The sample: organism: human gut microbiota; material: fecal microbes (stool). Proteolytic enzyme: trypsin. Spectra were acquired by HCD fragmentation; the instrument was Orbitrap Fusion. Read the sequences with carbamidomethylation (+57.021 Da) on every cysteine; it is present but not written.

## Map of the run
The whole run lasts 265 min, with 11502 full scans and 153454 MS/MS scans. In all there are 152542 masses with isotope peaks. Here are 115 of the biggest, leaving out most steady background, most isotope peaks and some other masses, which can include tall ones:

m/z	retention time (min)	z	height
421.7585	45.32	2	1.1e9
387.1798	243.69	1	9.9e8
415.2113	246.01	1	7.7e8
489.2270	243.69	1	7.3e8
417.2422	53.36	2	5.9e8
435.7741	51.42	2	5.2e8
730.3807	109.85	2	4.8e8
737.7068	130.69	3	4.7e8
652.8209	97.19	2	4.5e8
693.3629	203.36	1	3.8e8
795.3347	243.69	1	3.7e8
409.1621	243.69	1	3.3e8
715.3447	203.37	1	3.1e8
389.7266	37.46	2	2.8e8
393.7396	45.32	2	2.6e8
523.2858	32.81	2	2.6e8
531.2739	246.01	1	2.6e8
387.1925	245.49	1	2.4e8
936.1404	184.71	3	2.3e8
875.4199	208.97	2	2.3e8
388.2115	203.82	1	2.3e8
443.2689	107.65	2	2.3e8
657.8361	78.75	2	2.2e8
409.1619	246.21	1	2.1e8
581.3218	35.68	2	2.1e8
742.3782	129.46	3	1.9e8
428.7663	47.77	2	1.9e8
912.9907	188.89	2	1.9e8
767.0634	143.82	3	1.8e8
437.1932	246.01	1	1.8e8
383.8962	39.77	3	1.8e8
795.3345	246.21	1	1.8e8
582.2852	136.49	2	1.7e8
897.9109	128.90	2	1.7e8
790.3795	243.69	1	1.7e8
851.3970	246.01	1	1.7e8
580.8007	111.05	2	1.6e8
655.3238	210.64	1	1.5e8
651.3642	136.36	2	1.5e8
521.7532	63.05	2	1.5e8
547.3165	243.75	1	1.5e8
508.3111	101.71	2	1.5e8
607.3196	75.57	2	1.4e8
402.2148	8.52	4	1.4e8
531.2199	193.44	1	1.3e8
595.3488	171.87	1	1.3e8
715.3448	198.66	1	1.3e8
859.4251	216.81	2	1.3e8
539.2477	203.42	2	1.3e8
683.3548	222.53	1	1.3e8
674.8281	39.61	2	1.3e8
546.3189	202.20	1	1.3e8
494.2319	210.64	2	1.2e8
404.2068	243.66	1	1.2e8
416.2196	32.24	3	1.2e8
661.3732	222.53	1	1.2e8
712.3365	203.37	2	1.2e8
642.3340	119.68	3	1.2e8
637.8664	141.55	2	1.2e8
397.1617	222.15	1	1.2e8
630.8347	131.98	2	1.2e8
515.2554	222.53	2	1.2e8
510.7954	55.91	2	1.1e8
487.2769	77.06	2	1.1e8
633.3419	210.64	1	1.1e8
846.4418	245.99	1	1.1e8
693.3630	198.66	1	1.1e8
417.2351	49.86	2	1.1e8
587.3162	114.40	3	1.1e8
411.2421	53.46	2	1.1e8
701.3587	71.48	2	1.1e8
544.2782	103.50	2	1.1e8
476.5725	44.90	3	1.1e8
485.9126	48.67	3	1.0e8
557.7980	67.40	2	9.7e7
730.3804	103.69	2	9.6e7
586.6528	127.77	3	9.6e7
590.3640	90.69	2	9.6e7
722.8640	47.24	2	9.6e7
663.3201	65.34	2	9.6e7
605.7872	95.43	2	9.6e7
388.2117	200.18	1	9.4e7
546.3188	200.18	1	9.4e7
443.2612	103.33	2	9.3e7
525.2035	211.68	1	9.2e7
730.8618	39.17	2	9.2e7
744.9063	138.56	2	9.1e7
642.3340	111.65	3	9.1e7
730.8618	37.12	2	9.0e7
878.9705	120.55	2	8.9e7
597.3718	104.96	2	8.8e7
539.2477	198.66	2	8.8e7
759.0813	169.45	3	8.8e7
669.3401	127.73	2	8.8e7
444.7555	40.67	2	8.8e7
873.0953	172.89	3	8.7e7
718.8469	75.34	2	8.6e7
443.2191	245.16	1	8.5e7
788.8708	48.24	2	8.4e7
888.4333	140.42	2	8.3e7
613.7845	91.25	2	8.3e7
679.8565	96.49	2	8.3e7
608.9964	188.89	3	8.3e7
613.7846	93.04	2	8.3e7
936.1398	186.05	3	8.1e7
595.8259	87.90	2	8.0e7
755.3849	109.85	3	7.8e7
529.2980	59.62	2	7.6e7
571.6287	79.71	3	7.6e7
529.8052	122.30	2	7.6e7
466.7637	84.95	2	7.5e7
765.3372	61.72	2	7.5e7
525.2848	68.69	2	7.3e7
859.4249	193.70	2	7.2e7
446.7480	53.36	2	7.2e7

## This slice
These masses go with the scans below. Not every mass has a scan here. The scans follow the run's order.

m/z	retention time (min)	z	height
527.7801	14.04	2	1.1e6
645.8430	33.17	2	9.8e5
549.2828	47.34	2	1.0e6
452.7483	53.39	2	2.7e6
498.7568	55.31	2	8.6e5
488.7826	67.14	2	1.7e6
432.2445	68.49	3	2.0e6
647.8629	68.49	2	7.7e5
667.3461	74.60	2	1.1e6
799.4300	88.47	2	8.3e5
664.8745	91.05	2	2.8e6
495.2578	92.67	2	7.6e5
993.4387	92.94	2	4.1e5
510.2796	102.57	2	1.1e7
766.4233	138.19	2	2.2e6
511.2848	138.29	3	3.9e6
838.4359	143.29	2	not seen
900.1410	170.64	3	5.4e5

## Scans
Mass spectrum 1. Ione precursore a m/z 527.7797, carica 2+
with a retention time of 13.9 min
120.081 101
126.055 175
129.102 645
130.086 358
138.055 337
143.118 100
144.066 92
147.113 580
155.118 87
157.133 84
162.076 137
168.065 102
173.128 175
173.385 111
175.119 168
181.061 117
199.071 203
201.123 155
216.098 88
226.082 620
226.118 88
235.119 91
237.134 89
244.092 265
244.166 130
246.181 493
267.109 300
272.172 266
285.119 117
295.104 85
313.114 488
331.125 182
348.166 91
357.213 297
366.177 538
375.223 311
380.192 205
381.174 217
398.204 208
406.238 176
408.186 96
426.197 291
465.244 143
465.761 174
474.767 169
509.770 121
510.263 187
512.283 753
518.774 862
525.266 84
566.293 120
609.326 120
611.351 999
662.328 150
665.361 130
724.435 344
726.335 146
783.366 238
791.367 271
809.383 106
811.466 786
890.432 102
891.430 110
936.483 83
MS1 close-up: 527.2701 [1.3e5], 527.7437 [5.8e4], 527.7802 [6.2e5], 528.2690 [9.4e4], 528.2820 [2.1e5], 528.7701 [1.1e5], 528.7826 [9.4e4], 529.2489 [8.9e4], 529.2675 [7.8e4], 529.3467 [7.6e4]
Best hit: ENSIVHEVK, high
Marked peaks: y5+ 611.351 | prec-H2O++ 518.774 | y7+ 811.466 | y4+ 512.283 | y1-H2O+ 129.102 | b2-H2O+ 226.082 | y1+ 147.113 | VHE internal 366.177 | y2+ 246.181 | b3-H2O+ 313.114 | y1-NH3+ 130.086 | y6+ 724.435 | y3+ 375.223 | HE internal 267.109 | y3-H2O+ 357.213 | b4-H2O+ 426.197 | b7-H2O+ 791.367 | b2+ 244.092 | b3+ 331.125 | y7++ 406.238 | SI-CO internal 173.128 | SI internal 201.123 | b6-H2O+ 662.328 | VHEV internal 465.244 | b8-H2O+ 13C 891.430 | b7+ 809.383 | b8-H2O+ 890.432 | VHE-H2O internal 348.166 | VH internal 237.134 | a2+ 216.098 | b5-H2O+ 525.266

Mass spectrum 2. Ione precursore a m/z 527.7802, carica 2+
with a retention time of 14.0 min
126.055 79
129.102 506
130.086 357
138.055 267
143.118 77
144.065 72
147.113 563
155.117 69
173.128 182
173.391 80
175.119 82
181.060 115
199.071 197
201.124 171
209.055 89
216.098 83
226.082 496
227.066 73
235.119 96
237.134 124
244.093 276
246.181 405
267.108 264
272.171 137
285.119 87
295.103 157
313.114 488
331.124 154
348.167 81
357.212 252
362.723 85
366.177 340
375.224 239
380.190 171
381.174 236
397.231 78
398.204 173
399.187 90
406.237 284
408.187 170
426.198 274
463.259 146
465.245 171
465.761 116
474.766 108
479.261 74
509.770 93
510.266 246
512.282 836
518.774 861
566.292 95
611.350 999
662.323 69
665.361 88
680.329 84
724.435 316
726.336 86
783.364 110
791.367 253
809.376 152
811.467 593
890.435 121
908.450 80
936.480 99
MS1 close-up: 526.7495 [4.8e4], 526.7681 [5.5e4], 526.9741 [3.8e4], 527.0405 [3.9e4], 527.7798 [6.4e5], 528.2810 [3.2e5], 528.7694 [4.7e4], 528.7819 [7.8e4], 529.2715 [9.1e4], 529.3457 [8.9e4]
Same precursor as scan 1 and at about the same time. Shared peaks include that scan's y1+, y2+, y3+, y4+, y5+, y6+, y7+ and y7++.
Best hit: ENSIVHEVK, high
Marked peaks: y5+ 611.350 | prec-H2O++ 518.774 | y4+ 512.282 | y7+ 811.467 | y1+ 147.113 | y1-H2O+ 129.102 | b2-H2O+ 226.082 | b3-H2O+ 313.114 | y2+ 246.181 | y1-NH3+ 130.086 | VHE internal 366.177 | y6+ 724.435 | y7++ 406.237 | b2+ 244.093 | b4-H2O+ 426.198 | HE internal 267.108 | b7-H2O+ 791.367 | y3-H2O+ 357.212 | y3+ 375.224 | SI-CO internal 173.128 | SI internal 201.124 | VHEV internal 465.245 | b3+ 331.124 | b7+ 809.376 | y8++ 463.259 | VH internal 237.134 | b8-H2O+ 890.435 | y6++ 362.723 | a2+ 216.098 | VHE-H2O internal 348.167 | b8+ 908.450 | y7-H2O++ 397.231 | IVHE internal 479.261 | b2-NH3+ 227.066 | b6-H2O+ 662.323

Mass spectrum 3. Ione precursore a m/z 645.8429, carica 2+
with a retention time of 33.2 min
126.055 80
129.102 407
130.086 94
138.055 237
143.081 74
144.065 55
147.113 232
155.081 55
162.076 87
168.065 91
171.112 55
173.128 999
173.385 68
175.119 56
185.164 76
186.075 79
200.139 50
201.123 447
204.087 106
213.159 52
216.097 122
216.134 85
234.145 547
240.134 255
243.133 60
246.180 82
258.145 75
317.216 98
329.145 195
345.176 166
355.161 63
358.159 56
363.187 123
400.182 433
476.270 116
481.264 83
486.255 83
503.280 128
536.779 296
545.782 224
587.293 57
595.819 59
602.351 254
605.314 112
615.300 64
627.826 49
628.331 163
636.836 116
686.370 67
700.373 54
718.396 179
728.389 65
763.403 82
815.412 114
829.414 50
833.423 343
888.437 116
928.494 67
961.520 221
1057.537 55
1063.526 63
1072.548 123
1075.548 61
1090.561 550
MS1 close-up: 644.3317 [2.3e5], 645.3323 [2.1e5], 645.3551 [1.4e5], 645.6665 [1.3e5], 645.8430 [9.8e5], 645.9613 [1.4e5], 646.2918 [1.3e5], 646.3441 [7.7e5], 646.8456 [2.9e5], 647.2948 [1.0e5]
Best hit: TVEKDIEIESK, high
Marked peaks: a2+ 173.128 | y9+ 1090.561 | y2+ 234.145 | b2+ 201.123 | y1-H2O+ 129.102 | y7+ 833.423 | y9-H2O++ 536.779 | EK-H2O internal 240.134 | y1+ 147.113 | y9++ 545.782 | y8+ 961.520 | y6+ 718.396 | y3-H2O+ 345.176 | y9-H2O+ 1072.548 | y3+ 363.187 | y4+ 476.270 | prec-H2O++ 636.836 | b7+ 815.412 | y5+ 605.314 | y1-NH3+ 130.086 | y2-H2O+ 216.134 | y8++ 481.264 | EKDI internal 486.255 | EK internal 258.145 | b6+ 686.370 | b8+ 928.494 | IE internal 243.133 | DIE internal 358.159 | b9+ 1057.537

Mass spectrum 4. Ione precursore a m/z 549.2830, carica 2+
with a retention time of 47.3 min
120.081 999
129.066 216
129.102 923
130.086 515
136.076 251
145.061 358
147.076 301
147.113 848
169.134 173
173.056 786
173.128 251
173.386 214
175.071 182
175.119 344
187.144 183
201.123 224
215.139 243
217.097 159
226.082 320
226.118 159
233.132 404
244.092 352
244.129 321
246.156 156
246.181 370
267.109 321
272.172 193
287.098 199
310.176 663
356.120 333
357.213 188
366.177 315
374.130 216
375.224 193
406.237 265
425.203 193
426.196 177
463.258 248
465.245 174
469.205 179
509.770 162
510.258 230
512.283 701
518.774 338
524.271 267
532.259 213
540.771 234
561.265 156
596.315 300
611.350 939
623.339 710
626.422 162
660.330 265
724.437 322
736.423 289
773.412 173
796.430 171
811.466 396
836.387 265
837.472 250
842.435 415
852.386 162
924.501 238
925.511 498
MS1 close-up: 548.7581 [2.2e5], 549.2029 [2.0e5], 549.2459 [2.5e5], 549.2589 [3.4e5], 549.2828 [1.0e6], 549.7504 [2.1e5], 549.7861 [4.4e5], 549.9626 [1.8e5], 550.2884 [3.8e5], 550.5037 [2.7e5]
Against scan 2, the neutral mass is about 43.01 Da heavier. The peaks in common include scan 2's y2+, y3+, y4+, y5+, y6+, y7+, y7++ and y8++. Shifted by that mass: that scan's b2+ to 287.098, b3+ to 374.130, b7+ to 852.386.
Best hit: (carb)-ENSIVHEVK, fairly high
Marked peaks: y5+ 611.350 | y1-H2O+ 129.102 | y1+ 147.113 | b1+ 173.056 | y4+ 512.283 | y1-NH3+ 130.086 | y8+ 925.511 | y7+ 811.466 | y2+ 246.181 | a1+ 145.061 | b3-H2O+ 356.120 | y6+ 724.437 | VHE internal 366.177 | y7++ 406.237 | y8++ 463.258 | prec-NH3++ 540.771 | b3+ 374.130 | b2+ 287.098 | y3+ 375.224 | y3-H2O+ 357.213 | b4-H2O+ 469.205 | VHEV internal 465.245 | b7+ 852.386

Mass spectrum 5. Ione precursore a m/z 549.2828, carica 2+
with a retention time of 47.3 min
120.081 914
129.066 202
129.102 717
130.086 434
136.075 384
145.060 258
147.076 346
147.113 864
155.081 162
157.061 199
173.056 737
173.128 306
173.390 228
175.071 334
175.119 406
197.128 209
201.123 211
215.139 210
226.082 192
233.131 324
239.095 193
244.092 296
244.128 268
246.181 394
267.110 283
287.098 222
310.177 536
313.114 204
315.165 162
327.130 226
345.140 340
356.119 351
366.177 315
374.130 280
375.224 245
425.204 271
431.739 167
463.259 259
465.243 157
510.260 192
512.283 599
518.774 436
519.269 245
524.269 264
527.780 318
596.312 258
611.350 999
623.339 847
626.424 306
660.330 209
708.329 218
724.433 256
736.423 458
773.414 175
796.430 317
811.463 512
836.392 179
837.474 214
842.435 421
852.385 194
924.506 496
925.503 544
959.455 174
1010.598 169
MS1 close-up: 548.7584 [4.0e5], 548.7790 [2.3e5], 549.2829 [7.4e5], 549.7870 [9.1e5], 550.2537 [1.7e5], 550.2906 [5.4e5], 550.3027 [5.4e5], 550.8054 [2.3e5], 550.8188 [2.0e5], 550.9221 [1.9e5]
Same precursor as scan 4 and at about the same time. The peaks in common include that scan's y2+, y3+, y4+, y5+, y6+, y7+, y8+ and y8++.
Best hit: (carb)-ENSIVHEVK, fairly high
Marked peaks: y5+ 611.350 | y1+ 147.113 | b1+ 173.056 | y1-H2O+ 129.102 | y4+ 512.283 | y8+ 925.503 | y7+ 811.463 | y1-NH3+ 130.086 | y2+ 246.181 | b3-H2O+ 356.119 | VHE internal 366.177 | b3+ 374.130 | y8++ 463.259 | a1+ 145.060 | y6+ 724.433 | y3+ 375.224 | b2+ 287.098 | b7+ 852.385 | NSI internal 315.165 | VHEV internal 465.243

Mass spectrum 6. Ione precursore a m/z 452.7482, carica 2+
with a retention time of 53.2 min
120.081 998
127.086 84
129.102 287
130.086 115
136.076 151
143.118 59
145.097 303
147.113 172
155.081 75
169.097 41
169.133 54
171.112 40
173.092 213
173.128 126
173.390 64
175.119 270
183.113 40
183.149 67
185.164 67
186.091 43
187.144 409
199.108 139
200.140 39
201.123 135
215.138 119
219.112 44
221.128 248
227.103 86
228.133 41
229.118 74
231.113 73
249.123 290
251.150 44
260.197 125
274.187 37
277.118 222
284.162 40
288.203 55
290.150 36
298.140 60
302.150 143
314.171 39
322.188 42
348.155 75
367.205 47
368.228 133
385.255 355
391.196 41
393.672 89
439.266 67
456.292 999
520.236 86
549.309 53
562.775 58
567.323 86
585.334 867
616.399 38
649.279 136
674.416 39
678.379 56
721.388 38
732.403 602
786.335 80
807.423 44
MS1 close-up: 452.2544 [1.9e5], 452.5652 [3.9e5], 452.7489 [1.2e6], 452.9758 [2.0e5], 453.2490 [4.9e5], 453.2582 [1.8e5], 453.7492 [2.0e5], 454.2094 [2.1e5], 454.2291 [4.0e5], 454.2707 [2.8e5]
Best hit: ATFQ(deam)APLR, high
Marked peaks: y4+ 456.292 | imm. F 120.081 | y5+ 585.334 | y6+ 732.403 | y3+ 385.255 | a2+ 145.097 | TF internal 249.123 | y1+ 175.119 | TF-CO internal 221.128 | FQ(deam) internal 277.118 | b2+ 173.092 | b3-H2O+ 302.150 | y3-NH3+ 368.228 | b5+ 520.236 | FQ(deam)A internal 348.155 | b2-H2O+ 155.081 | TF-H2O internal 231.113 | y4-NH3+ 439.266 | Q(deam)AP internal 298.140 | y2+ 288.203 | AP internal 169.097

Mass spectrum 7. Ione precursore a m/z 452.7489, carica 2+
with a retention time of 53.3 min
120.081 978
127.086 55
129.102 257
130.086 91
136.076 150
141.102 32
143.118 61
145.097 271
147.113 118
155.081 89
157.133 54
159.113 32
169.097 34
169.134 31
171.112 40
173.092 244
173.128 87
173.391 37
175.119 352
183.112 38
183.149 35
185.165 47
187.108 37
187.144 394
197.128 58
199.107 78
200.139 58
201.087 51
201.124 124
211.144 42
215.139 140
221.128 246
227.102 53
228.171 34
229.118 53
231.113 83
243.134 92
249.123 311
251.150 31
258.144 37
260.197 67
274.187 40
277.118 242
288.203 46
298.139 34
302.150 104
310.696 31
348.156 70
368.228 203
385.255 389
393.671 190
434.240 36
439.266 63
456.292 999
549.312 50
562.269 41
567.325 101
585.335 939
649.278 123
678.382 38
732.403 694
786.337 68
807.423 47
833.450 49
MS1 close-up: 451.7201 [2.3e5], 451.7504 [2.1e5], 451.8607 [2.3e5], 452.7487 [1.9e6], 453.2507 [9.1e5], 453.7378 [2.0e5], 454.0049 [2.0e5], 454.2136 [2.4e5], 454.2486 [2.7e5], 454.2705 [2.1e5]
The same precursor as scan 6 and at about the same time. Recurring here: that scan's b2+, y1+, y2+, y3+, y4+, y5+ and y6+.
Best hit: ATFQ(deam)APLR, high
Marked peaks: y4+ 456.292 | imm. F 120.081 | y5+ 585.335 | y6+ 732.403 | y3+ 385.255 | y1+ 175.119 | TF internal 249.123 | a2+ 145.097 | TF-CO internal 221.128 | b2+ 173.092 | FQ(deam) internal 277.118 | y3-NH3+ 368.228 | b3-H2O+ 302.150 | b2-H2O+ 155.081 | TF-H2O internal 231.113 | FQ(deam)A internal 348.156 | y4-NH3+ 439.266 | Q(deam)A internal 201.087 | y7+ 833.450 | y2+ 288.203 | PL internal 211.144 | PL-CO internal 183.149 | Q(deam)AP internal 298.139 | AP internal 169.097 | AP-CO internal 141.102

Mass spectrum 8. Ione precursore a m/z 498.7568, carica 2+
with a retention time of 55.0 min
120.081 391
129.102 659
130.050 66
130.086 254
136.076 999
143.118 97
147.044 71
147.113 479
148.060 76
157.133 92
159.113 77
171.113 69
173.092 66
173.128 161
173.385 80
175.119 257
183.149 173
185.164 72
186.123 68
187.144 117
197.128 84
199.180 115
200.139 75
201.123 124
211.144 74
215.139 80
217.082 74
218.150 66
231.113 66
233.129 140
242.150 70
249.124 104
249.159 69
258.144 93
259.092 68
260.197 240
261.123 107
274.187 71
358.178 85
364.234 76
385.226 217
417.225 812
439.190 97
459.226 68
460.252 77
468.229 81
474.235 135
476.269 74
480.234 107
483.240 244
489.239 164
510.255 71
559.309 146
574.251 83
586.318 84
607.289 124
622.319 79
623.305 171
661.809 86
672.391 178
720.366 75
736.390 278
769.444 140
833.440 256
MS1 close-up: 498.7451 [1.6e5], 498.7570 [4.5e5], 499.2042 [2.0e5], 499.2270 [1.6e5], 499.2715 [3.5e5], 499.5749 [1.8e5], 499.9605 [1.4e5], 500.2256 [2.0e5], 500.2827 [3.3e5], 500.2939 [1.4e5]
Best hit: YPLM(ox)SEIK, low or YPLM(ox)SELK, low
Marked peaks (first sequence): imm. Y 136.076 | y7++ 417.225 | y1-H2O+ 129.102 | y1+ 147.113 | y6+ 736.390 | y7+ 833.440 | y1-NH3+ 130.086 | y2+ 260.197 | y7-CH4SO++ 385.226 | y6-CH4SO+ 672.391 | y5+ 623.305 | y5-CH4SO+ 559.309 | y7-CH4SO+ 769.444 | a2+ 233.129 | b2+ 261.123 | PLM(ox) internal 358.178 | PLM(ox)SE internal 574.251 | y4+ 476.269

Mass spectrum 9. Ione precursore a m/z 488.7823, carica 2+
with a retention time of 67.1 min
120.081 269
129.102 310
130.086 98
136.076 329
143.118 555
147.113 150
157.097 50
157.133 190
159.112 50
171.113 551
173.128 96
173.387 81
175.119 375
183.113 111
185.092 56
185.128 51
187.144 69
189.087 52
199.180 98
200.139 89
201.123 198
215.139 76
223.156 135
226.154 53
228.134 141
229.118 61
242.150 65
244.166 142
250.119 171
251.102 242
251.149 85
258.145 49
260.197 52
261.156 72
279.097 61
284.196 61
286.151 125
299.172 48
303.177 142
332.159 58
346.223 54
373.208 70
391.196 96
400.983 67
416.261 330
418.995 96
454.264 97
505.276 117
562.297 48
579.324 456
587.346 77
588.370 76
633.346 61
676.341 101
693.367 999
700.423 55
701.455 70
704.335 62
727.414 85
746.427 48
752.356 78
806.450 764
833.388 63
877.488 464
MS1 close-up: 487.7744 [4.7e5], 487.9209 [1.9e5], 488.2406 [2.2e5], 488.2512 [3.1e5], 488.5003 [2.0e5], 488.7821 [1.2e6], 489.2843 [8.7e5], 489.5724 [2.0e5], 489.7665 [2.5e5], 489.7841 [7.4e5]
Best hit: VALNYLQR, high
Marked peaks: y5+ 693.367 | y6+ 806.450 | a2+ 143.118 | b2+ 171.113 | y7+ 877.488 | y4+ 579.324 | y1+ 175.119 | y3+ 416.261 | imm. Y 136.076 | AL-CO internal 157.133 | y2+ 303.177 | LN internal 228.134 | y2-NH3+ 286.151 | y5-NH3+ 676.341 | LNY internal 391.196 | LN-CO internal 200.139 | LQ internal 242.150 | b3+ 284.196 | AL internal 185.128 | ALN internal 299.172 | y4-NH3+ 562.297

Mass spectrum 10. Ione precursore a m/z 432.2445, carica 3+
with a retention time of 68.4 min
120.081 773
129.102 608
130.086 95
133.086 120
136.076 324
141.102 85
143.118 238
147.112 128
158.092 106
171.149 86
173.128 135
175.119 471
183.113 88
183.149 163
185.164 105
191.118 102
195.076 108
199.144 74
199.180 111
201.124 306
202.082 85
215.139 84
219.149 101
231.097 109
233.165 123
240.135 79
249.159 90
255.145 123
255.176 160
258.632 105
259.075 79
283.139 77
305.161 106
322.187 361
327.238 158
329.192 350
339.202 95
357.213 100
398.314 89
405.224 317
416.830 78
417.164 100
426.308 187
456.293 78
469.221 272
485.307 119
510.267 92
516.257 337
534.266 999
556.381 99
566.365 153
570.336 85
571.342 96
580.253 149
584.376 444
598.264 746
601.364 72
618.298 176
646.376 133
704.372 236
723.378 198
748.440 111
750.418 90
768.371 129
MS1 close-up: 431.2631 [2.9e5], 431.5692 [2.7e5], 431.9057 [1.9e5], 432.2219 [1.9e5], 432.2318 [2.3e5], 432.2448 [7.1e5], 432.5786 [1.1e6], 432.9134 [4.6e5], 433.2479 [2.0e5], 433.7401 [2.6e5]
Best hit: KVVVTGIEM(ox)FR, high
Marked peaks: y4-CH4SO+ 534.266 | imm. F 120.081 | y4+ 598.264 | y1+ 175.119 | b6+ 584.376 | y2+ 322.187 | y3-CH4SO+ 405.224 | y3+ 469.221 | y6-CH4SO+ 704.372 | b4+ 426.308 | b5-H2O++ 255.176 | b3+ 327.238 | b6-H2O+ 566.365 | y4-H2O+ 580.253 | y6+ 768.371 | y2-NH3+ 305.161 | y1-NH3+ 158.092 | VVTG internal 357.213 | a6+ 556.381 | a4+ 398.314

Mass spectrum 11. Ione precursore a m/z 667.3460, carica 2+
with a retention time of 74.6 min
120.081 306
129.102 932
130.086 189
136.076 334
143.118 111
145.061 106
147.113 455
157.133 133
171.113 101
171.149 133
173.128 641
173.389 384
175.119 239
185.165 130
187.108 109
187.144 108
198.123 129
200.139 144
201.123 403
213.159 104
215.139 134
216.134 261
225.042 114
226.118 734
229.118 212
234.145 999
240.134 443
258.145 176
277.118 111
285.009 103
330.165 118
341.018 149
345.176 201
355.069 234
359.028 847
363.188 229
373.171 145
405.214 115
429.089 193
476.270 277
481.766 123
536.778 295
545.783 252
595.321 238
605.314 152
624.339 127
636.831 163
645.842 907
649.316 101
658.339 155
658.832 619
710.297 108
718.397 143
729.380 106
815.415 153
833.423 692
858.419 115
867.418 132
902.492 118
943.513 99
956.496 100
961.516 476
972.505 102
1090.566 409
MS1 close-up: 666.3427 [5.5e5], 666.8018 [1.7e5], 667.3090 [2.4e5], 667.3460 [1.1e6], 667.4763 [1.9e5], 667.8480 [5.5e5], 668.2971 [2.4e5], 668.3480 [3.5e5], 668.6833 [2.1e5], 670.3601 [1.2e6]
Against scan 3, the neutral mass is about 43.01 Da heavier. Shared peaks include scan 3's y3+, y4+, y5+, y6+, y7+, y8+, y9+ and y9++. Moved by the same mass: that scan's b6+ to 729.380, b7+ to 858.419.
Best hit: (carb)-TVEKDIEIESK, fairly high
Marked peaks: y2+ 234.145 | y1-H2O+ 129.102 | b2-H2O+ 226.118 | y7+ 833.423 | prec-NH3++ 658.832 | y8+ 961.516 | y1+ 147.113 | EK-H2O internal 240.134 | y9+ 1090.566 | VE-CO internal 201.123 | y9-H2O++ 536.778 | y4+ 476.270 | a2+ 216.134 | y9++ 545.783 | y10++ 595.321 | y3+ 363.188 | VE internal 229.118 | a3+ 345.176 | y1-NH3+ 130.086 | EK internal 258.145 | prec-H2O++ 658.339 | y7-H2O+ 815.415 | y5+ 605.314 | b3+ 373.171 | y6+ 718.397 | IES internal 330.165 | b7+ 858.419 | b1+ 145.061 | b6+ 729.380 | y8-H2O+ 943.513

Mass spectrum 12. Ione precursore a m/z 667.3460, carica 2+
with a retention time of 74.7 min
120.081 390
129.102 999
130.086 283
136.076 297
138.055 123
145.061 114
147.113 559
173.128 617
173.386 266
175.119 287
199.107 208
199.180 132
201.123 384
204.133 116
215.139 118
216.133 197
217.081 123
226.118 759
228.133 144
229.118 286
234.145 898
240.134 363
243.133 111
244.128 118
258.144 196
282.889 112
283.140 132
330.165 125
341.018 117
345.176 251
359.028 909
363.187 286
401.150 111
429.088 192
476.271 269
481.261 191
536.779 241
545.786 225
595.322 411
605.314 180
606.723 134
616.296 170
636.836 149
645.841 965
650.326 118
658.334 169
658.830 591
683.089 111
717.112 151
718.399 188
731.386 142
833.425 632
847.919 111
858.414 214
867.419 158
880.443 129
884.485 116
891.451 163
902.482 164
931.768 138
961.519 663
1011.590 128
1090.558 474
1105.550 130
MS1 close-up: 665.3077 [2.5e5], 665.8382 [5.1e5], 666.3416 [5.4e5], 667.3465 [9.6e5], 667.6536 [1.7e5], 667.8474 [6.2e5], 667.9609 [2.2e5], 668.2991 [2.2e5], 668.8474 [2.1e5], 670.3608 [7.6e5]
The same precursor as scan 11 and at about the same time. Shared peaks include that scan's y4+, y5+, y6+, y7+, y8+, y9+, y9++ and y10++.
Best hit: (carb)-TVEKDIEIESK, fairly high
Marked peaks: y1-H2O+ 129.102 | y2+ 234.145 | b2-H2O+ 226.118 | y8+ 961.519 | y7+ 833.425 | prec-NH3++ 658.830 | y1+ 147.113 | y9+ 1090.558 | y10++ 595.322 | VE-CO internal 201.123 | EK-H2O internal 240.134 | VE internal 229.118 | y3+ 363.187 | y1-NH3+ 130.086 | y4+ 476.271 | a3+ 345.176 | y9-H2O++ 536.779 | y9++ 545.786 | b7+ 858.414 | a2+ 216.133 | EK internal 258.144 | y8++ 481.261 | y6+ 718.399 | y5+ 605.314 | b5+ 616.296 | prec-H2O++ 658.334 | IES internal 330.165 | ES internal 217.081 | IE-CO internal 215.139 | b2+ 244.128 | b1+ 145.061 | IE internal 243.133

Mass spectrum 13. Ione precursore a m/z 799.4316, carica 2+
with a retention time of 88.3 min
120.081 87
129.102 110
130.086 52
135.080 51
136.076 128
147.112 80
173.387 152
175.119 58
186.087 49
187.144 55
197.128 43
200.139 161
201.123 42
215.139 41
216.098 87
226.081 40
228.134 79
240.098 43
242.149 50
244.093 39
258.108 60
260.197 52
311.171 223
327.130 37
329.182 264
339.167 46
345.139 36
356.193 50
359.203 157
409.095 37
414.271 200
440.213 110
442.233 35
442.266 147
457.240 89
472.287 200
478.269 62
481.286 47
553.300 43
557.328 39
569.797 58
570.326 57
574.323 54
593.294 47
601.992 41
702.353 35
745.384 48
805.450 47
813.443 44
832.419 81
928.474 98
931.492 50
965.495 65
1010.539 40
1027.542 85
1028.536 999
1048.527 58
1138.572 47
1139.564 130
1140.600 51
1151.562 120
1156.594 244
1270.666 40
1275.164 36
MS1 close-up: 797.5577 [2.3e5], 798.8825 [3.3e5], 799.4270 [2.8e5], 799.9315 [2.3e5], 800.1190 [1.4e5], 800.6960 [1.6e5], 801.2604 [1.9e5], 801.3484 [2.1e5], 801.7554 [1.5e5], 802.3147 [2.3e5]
Best hit: ITNIQPVSASDIPSR, high
Marked peaks: y10+ 1028.536 | b3+ 329.182 | y11+ 1156.594 | b3-H2O+ 311.171 | y4+ 472.287 | a4+ 414.271 | NI-CO internal 200.139 | y3+ 359.203 | b4+ 442.266 | y11-NH3+ 1139.564 | y9-H2O++ 457.240 | TN internal 216.098 | y8+ 832.419 | NI internal 228.134 | y11-H2O++ 569.797 | y1+ 175.119 | b5+ 570.326 | a2+ 187.144 | IQ internal 242.149 | NIQ internal 356.193 | y9+ 931.492 | y7+ 745.384 | b5-NH3+ 553.300 | b2-H2O+ 197.128 | b2+ 215.139 | PVSAS internal 442.233

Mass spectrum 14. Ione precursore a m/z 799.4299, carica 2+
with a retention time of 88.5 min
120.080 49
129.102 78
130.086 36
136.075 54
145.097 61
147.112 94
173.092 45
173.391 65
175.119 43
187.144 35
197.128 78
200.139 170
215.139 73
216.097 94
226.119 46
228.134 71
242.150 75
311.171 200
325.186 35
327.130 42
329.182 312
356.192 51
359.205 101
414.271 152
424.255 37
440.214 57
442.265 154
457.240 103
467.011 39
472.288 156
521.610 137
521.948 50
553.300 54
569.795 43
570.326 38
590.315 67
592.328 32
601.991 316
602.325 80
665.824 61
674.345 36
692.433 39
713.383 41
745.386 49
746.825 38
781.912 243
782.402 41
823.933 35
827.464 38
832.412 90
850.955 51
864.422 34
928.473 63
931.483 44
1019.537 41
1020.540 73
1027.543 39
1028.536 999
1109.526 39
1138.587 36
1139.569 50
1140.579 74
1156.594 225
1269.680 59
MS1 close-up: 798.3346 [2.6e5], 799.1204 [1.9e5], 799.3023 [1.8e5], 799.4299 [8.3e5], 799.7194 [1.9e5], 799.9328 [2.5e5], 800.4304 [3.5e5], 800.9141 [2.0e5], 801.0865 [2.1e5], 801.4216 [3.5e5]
The same precursor as scan 13 and at about the same time. The peaks in common include scan 13's y1+, y3+, y4+, y7+, y8+, y9+, y10+ and y11+.
Best hit: ITNIQPVSASDIPSR, high
Marked peaks: y10+ 1028.536 | b3+ 329.182 | y11+ 1156.594 | b3-H2O+ 311.171 | NI-CO internal 200.139 | y4+ 472.288 | b4+ 442.265 | a4+ 414.271 | y9-H2O++ 457.240 | y3+ 359.205 | TN internal 216.097 | y8+ 832.412 | b2-H2O+ 197.128 | IQ internal 242.150 | b2+ 215.139 | NI internal 228.134 | y12+ 1269.680 | b5-NH3+ 553.300 | NIQ internal 356.192 | y11-NH3+ 1139.569 | y7+ 745.386 | QP internal 226.119 | y9+ 931.483 | y11-H2O++ 569.795 | y1+ 175.119 | b5+ 570.326 | b4-H2O+ 424.255 | y11-H2O+ 1138.587 | y6+ 674.345 | QPV internal 325.186 | a2+ 187.144

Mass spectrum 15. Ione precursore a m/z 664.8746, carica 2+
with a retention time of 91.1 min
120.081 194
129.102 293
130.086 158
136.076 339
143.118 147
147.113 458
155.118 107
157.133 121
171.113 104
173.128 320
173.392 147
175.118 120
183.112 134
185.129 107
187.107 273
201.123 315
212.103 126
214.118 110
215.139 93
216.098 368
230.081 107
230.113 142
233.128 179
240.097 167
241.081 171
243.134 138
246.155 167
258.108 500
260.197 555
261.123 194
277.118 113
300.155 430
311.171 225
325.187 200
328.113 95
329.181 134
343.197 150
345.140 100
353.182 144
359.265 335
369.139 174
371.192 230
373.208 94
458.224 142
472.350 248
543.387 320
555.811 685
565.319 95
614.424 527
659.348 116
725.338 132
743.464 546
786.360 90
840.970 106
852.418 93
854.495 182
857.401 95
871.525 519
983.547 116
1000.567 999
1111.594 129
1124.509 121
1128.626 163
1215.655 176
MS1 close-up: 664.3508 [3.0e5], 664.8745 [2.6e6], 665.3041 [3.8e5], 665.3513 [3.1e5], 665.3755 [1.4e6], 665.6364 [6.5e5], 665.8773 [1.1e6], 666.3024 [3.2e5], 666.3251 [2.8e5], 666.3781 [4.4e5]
Best hit: LSQEQEAALVLK, high
Marked peaks: y9+ 1000.567 | y10-H2O++ 555.811 | y2+ 260.197 | y7+ 743.464 | y6+ 614.424 | y8+ 871.525 | QE internal 258.108 | y1+ 147.113 | SQ internal 216.098 | y3+ 359.265 | y5+ 543.387 | a2+ 173.128 | b2+ 201.123 | y1-H2O+ 129.102 | y4+ 472.350 | b3-H2O+ 311.171 | y8-NH3+ 854.495 | y11+ 1215.655 | QE-H2O internal 240.097 | y10+ 1128.626 | y1-NH3+ 130.086 | b4+ 458.224 | QE-CO internal 230.113 | b3+ 329.181 | b2-H2O+ 183.112 | y10-NH3+ 1111.594 | AL-CO internal 157.133 | y9-NH3+ 983.547 | AL internal 185.129 | SQE internal 345.140 | b8+ 857.401 | b7+ 786.360

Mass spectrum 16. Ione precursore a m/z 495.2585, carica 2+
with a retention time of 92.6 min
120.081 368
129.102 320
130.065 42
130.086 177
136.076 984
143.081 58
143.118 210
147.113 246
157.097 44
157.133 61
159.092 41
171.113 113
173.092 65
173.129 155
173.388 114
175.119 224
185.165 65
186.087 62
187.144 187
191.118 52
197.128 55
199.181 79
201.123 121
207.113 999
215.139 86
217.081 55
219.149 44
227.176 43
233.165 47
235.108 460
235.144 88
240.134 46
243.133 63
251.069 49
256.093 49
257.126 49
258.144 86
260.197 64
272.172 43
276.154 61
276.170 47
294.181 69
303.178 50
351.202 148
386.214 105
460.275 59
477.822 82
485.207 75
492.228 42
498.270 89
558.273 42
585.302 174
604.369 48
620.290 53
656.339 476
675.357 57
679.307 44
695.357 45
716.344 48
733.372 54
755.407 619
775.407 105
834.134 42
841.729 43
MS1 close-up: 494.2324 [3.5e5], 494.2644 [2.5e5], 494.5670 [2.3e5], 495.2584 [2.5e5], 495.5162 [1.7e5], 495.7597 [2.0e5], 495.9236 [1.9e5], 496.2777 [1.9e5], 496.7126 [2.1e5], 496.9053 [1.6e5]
Best hit: AYVASFGFK, high
Marked peaks: a2+ 207.113 | imm. Y 136.076 | y7+ 755.407 | y6+ 656.339 | b2+ 235.108 | imm. F 120.081 | y1-H2O+ 129.102 | y1+ 147.113 | VA-CO internal 143.118 | y1-NH3+ 130.086 | y5+ 585.302 | y3+ 351.202 | VA internal 171.113 | y4+ 498.270 | VAS internal 258.144 | y2+ 294.181 | y2-H2O+ 276.170 | VAS-H2O internal 240.134

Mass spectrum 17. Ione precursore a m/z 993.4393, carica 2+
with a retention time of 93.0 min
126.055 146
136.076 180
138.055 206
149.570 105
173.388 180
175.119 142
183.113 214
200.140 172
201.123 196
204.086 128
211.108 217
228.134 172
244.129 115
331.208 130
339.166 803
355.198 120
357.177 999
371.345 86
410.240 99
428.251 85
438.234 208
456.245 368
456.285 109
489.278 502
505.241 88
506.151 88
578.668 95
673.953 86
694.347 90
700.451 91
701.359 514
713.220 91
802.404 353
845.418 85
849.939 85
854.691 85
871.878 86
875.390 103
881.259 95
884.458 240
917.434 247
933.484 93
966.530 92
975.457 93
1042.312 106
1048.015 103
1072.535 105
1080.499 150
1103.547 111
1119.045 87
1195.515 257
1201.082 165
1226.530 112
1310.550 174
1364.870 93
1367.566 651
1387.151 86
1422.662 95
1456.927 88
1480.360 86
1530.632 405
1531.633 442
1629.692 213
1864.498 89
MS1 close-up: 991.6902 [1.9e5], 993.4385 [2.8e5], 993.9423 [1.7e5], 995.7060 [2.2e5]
Best hit: EVQVYGDDYDTPDGTGVR, high
Marked peaks: b3+ 357.177 | b3-H2O+ 339.166 | y13+ 1367.566 | y7+ 701.359 | y5+ 489.278 | y14+ 13C 1531.633 | y14+ 1530.632 | b4+ 456.245 | y8+ 802.404 | y11+ 1195.515 | y9+ 917.434 | b2-H2O+ 211.108 | y15+ 1629.692 | b4-H2O+ 438.234 | a2+ 201.123 | imm. Y 136.076 | y12+ 1310.550 | VQ-CO internal 200.140 | VQ internal 228.134 | y10+ 1080.499 | y1+ 175.119 | y3+ 331.208 | a4+ 428.251

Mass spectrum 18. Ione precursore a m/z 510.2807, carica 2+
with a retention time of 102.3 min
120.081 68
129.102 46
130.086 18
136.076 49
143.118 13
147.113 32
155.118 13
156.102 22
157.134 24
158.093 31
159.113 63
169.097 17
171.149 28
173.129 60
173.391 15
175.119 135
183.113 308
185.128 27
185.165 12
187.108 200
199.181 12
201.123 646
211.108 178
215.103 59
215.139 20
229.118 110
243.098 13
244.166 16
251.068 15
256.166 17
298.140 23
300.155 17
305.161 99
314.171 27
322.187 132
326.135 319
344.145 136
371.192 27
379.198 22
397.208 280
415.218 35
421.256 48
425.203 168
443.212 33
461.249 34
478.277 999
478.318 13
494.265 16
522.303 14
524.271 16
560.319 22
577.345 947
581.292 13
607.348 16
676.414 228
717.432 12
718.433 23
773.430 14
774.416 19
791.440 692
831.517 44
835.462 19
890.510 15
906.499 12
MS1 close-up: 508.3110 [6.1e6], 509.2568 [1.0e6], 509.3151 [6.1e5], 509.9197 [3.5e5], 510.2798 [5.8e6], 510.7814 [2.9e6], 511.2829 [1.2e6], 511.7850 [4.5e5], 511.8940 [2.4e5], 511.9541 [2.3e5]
Best hit: EVDVVGVFR, high
Marked peaks: y4+ 478.277 | y5+ 577.345 | y7+ 791.440 | a2+ 201.123 | b3-H2O+ 326.135 | y6+ 676.414 | VD-CO internal 187.108 | b2-H2O+ 211.108 | b4-H2O+ 425.203 | b3+ 344.145 | y1+ 175.119 | y2+ 322.187 | b2+ 229.118 | y2-NH3+ 305.161 | imm. F 120.081 | VD internal 215.103 | y3+ 421.256 | a4+ 415.218 | y4-NH3+ 461.249 | b4+ 443.212 | y1-NH3+ 158.093 | VDV internal 314.171 | DVVG internal 371.192 | y5-NH3+ 560.319 | y7-NH3+ 774.416 | VVG internal 256.166 | b5-H2O+ 524.271 | y8+ 890.510 | y7-H2O+ 773.430 | b6-H2O+ 581.292

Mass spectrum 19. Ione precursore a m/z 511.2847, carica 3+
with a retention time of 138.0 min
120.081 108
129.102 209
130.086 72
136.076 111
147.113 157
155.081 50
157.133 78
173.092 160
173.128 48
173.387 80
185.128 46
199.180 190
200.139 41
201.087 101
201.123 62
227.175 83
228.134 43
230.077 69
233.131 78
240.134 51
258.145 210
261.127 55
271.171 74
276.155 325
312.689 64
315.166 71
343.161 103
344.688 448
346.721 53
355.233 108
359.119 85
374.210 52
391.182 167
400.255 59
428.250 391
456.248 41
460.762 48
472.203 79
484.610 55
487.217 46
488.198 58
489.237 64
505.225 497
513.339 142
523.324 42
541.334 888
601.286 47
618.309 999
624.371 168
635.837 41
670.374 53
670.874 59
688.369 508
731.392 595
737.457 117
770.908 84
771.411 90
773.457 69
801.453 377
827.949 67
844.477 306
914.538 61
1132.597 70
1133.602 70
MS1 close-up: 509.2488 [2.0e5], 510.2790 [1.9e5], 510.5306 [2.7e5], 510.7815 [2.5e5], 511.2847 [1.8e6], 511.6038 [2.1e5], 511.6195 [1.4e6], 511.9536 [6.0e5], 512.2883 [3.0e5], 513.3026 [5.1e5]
Best hit: KADIIM(ox)ILINDEK, high
Marked peaks: y5+ 618.309 | b5+ 541.334 | y6+ 731.392 | b6+ 688.369 | y4+ 505.225 | b6++ 344.688 | b4+ 428.250 | b7+ 801.453 | y2+ 276.155 | y7+ 844.477 | y2-H2O+ 258.145 | y1-H2O+ 129.102 | II-CO internal 199.180 | b6-CH4SO+ 624.371 | y3+ 391.182 | y1+ 147.113 | a5+ 513.339 | b7-CH4SO+ 737.457 | IND internal 343.161 | NDE internal 359.119 | II internal 227.175 | INDE internal 472.203 | IM(ox)-CO internal 233.131 | b5++ 271.171 | y1-NH3+ 130.086 | b3+ 315.166 | ND internal 230.077 | a7+ 773.457 | DIIM(ox) internal 489.237 | b8+ 914.538 | a4+ 400.255 | y4-NH3+ 488.198 | IM(ox) internal 261.127 | IIM(ox) internal 374.210 | y5-NH3+ 601.286 | y4-H2O+ 487.217 | IN internal 228.134 | b5-H2O+ 523.324 | LIND internal 456.248 | b2+ 200.139

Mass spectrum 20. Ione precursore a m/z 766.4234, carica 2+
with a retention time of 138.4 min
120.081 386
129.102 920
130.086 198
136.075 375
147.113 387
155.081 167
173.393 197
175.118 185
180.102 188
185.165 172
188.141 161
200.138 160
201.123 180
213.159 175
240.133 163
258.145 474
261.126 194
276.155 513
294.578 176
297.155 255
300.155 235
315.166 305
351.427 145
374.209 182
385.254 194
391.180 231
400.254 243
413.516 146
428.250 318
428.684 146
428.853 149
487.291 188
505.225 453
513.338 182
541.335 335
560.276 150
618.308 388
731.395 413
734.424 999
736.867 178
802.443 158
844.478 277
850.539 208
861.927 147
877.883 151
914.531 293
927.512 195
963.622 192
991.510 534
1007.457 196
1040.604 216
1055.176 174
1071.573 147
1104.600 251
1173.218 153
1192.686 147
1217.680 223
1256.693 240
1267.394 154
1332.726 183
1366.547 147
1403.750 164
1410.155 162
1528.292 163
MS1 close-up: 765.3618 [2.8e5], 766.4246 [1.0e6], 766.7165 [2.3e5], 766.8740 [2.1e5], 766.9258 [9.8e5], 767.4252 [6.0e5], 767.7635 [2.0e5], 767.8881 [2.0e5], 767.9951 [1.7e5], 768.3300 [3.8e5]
The same neutral mass as scan 19, at another charge and at about the same time. Recurring here: scan 19's b8+, y1+, y2+, y3+, y4+, y5+, y6+ and y7+.
Best hit: KADIIM(ox)ILINDEK, high
Marked peaks: prec-CH4SO++ 734.424 | y1-H2O+ 129.102 | y8+ 991.510 | y2+ 276.155 | y2-H2O+ 258.145 | y4+ 505.225 | y6+ 731.395 | y5+ 618.308 | y1+ 147.113 | b5+ 541.335 | b4+ 428.250 | b3+ 315.166 | b8+ 914.531 | y7+ 844.478 | b3-H2O+ 297.155 | y9+ 1104.600 | a4+ 400.254 | b11+ 1256.693 | ADI internal 300.155 | y3+ 391.180 | y10+ 1217.680 | y9-CH4SO+ 1040.604 | b8-CH4SO+ 850.539 | y1-NH3+ 130.086 | y8-CH4SO+ 927.512 | IM(ox) internal 261.126 | b9-CH4SO+ 963.622 | IIM(ox)I internal 487.291 | a5+ 513.338 | IIM(ox) internal 374.209 | y12+ 1403.750 | b2+ 200.138 | b11-CH4SO+ 1192.686

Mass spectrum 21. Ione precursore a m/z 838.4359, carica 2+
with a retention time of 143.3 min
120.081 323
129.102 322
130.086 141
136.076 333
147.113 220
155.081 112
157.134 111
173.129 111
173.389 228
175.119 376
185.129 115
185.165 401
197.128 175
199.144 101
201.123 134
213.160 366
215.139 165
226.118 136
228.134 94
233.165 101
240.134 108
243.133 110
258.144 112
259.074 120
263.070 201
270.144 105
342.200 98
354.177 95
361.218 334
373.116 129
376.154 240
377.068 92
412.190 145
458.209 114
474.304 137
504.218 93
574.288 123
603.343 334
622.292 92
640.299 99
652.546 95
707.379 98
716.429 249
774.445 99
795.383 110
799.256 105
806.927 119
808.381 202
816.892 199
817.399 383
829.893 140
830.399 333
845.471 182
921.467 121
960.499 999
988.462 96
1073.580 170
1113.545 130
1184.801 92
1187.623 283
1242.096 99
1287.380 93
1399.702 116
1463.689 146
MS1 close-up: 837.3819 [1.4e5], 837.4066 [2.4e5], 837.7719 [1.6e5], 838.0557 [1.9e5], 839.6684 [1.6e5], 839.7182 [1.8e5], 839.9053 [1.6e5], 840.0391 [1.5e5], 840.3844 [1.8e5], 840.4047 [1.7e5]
Best hit: VLEM(ox)NIDELELSVR, high
Marked peaks: y8+ 960.499 | a2+ 185.165 | y1+ 175.119 | b2+ 213.160 | y3+ 361.218 | y5+ 603.343 | y10+ 1187.623 | y6+ 716.429 | y7+ 845.471 | y9+ 1073.580 | y12+ 1463.689 | y4+ 474.304 | y12-CH4SO+ 1399.702 | b3+ 342.200

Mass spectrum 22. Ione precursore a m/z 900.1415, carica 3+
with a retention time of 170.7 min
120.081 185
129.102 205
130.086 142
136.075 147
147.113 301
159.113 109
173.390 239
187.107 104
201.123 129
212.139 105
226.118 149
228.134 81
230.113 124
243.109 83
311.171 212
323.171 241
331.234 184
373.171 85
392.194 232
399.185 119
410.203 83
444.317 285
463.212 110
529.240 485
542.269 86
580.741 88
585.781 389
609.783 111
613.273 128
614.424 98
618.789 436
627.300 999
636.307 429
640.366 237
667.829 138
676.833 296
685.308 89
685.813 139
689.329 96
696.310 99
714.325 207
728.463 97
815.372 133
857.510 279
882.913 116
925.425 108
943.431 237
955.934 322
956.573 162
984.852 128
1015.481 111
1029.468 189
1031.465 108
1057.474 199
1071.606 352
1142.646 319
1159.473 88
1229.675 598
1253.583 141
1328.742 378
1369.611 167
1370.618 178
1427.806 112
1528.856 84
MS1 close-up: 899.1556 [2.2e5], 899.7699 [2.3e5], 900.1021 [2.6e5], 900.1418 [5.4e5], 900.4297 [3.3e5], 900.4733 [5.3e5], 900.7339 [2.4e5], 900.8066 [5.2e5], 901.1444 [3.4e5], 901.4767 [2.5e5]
Best hit: M(ox)GHVTATTQNLTVVSADVENGILAIK, high
Marked peaks: b12-H2O++ 627.300 | y12+ 1229.675 | b10++ 529.240 | b12++ 636.307 | b11++ 585.781 | y13+ 1328.742 | y10+ 1071.606 | y11+ 1142.646 | y1+ 147.113 | b13-H2O++ 676.833 | y4+ 444.317 | y8+ 857.510 | b9+ 943.431 | b7+ 714.325 | y1-H2O+ 129.102 | b10+ 1057.474 | y3+ 331.234 | y9+ 956.573 | y1-NH3+ 130.086 | b12-H2O+ 1253.583 | b8+ 815.372 | VT internal 201.123 | b6+ 613.273 | TQ internal 230.113 | b8-H2O++ 399.185 | y14+ 1427.806 | b9-H2O++ 463.212 | VS-CO internal 159.113 | b9-H2O+ 925.425 | VS internal 187.107 | b7-H2O+ 696.310 | y6+ 614.424 | y7+ 728.463 | VSAD internal 373.171 | y15+ 1528.856 | QN internal 243.109 | NL internal 228.134

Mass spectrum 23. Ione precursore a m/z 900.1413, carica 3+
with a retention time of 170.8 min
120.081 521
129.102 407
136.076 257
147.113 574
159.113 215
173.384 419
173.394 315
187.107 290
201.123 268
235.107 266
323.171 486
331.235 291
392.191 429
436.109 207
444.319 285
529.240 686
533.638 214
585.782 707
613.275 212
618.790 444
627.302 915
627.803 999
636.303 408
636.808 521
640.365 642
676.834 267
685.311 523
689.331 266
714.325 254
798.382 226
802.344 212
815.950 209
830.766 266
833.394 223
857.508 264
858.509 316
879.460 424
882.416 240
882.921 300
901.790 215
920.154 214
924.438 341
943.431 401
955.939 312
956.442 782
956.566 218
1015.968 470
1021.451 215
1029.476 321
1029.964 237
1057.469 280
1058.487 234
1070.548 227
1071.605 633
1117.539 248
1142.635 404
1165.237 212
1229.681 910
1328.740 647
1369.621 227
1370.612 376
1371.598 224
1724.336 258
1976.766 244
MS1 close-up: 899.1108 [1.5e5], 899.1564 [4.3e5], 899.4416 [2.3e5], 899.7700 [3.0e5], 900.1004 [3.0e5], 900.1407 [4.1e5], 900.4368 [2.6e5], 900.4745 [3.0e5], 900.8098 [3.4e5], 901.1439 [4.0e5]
The same precursor as scan 22 and at about the same time. The peaks in common include scan 22's y3+, y4+, y8+, y9+, y10+, y11+, y12+ and y13+.
Best hit: M(ox)GHVTATTQNLTVVSADVENGILAIK, high
Marked peaks: b12-NH3++ 627.803 | b12-H2O++ 627.302 | y12+ 1229.681 | b11++ 585.782 | b10++ 529.240 | y13+ 1328.740 | y10+ 1071.605 | y1+ 147.113 | b12++ 13C 636.808 | b12++ 636.303 | y1-H2O+ 129.102 | y11+ 1142.635 | b9+ 943.431 | a10+ 1029.476 | y3+ 331.235 | y4+ 444.319 | b10+ 1057.469 | b13-H2O++ 676.834 | y8+ 857.508 | b7+ 714.325 | y9+ 956.566 | b6+ 613.275

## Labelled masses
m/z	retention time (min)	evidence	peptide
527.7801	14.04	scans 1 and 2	ENSIVHEVK
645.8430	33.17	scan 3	TVEKDIEIESK
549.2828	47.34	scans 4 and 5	(carb)-ENSIVHEVK
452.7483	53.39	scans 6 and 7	ATFQ(deam)APLR
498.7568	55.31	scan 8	YPLM(ox)SEIK (I or L uncertain)
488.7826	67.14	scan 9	VALNYLQR
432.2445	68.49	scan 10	KVVVTGIEM(ox)FR
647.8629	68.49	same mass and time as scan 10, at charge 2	KVVVTGIEM(ox)FR
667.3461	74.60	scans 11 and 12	(carb)-TVEKDIEIESK
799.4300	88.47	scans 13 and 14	ITNIQPVSASDIPSR
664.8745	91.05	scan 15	LSQEQEAALVLK
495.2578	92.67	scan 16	AYVASFGFK
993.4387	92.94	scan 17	EVQVYGDDYDTPDGTGVR
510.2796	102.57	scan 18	EVDVVGVFR
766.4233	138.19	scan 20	KADIIM(ox)ILINDEK
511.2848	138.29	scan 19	KADIIM(ox)ILINDEK
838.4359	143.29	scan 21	VLEM(ox)NIDELELSVR
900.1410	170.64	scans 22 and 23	M(ox)GHVTATTQNLTVVSADVENGILAIK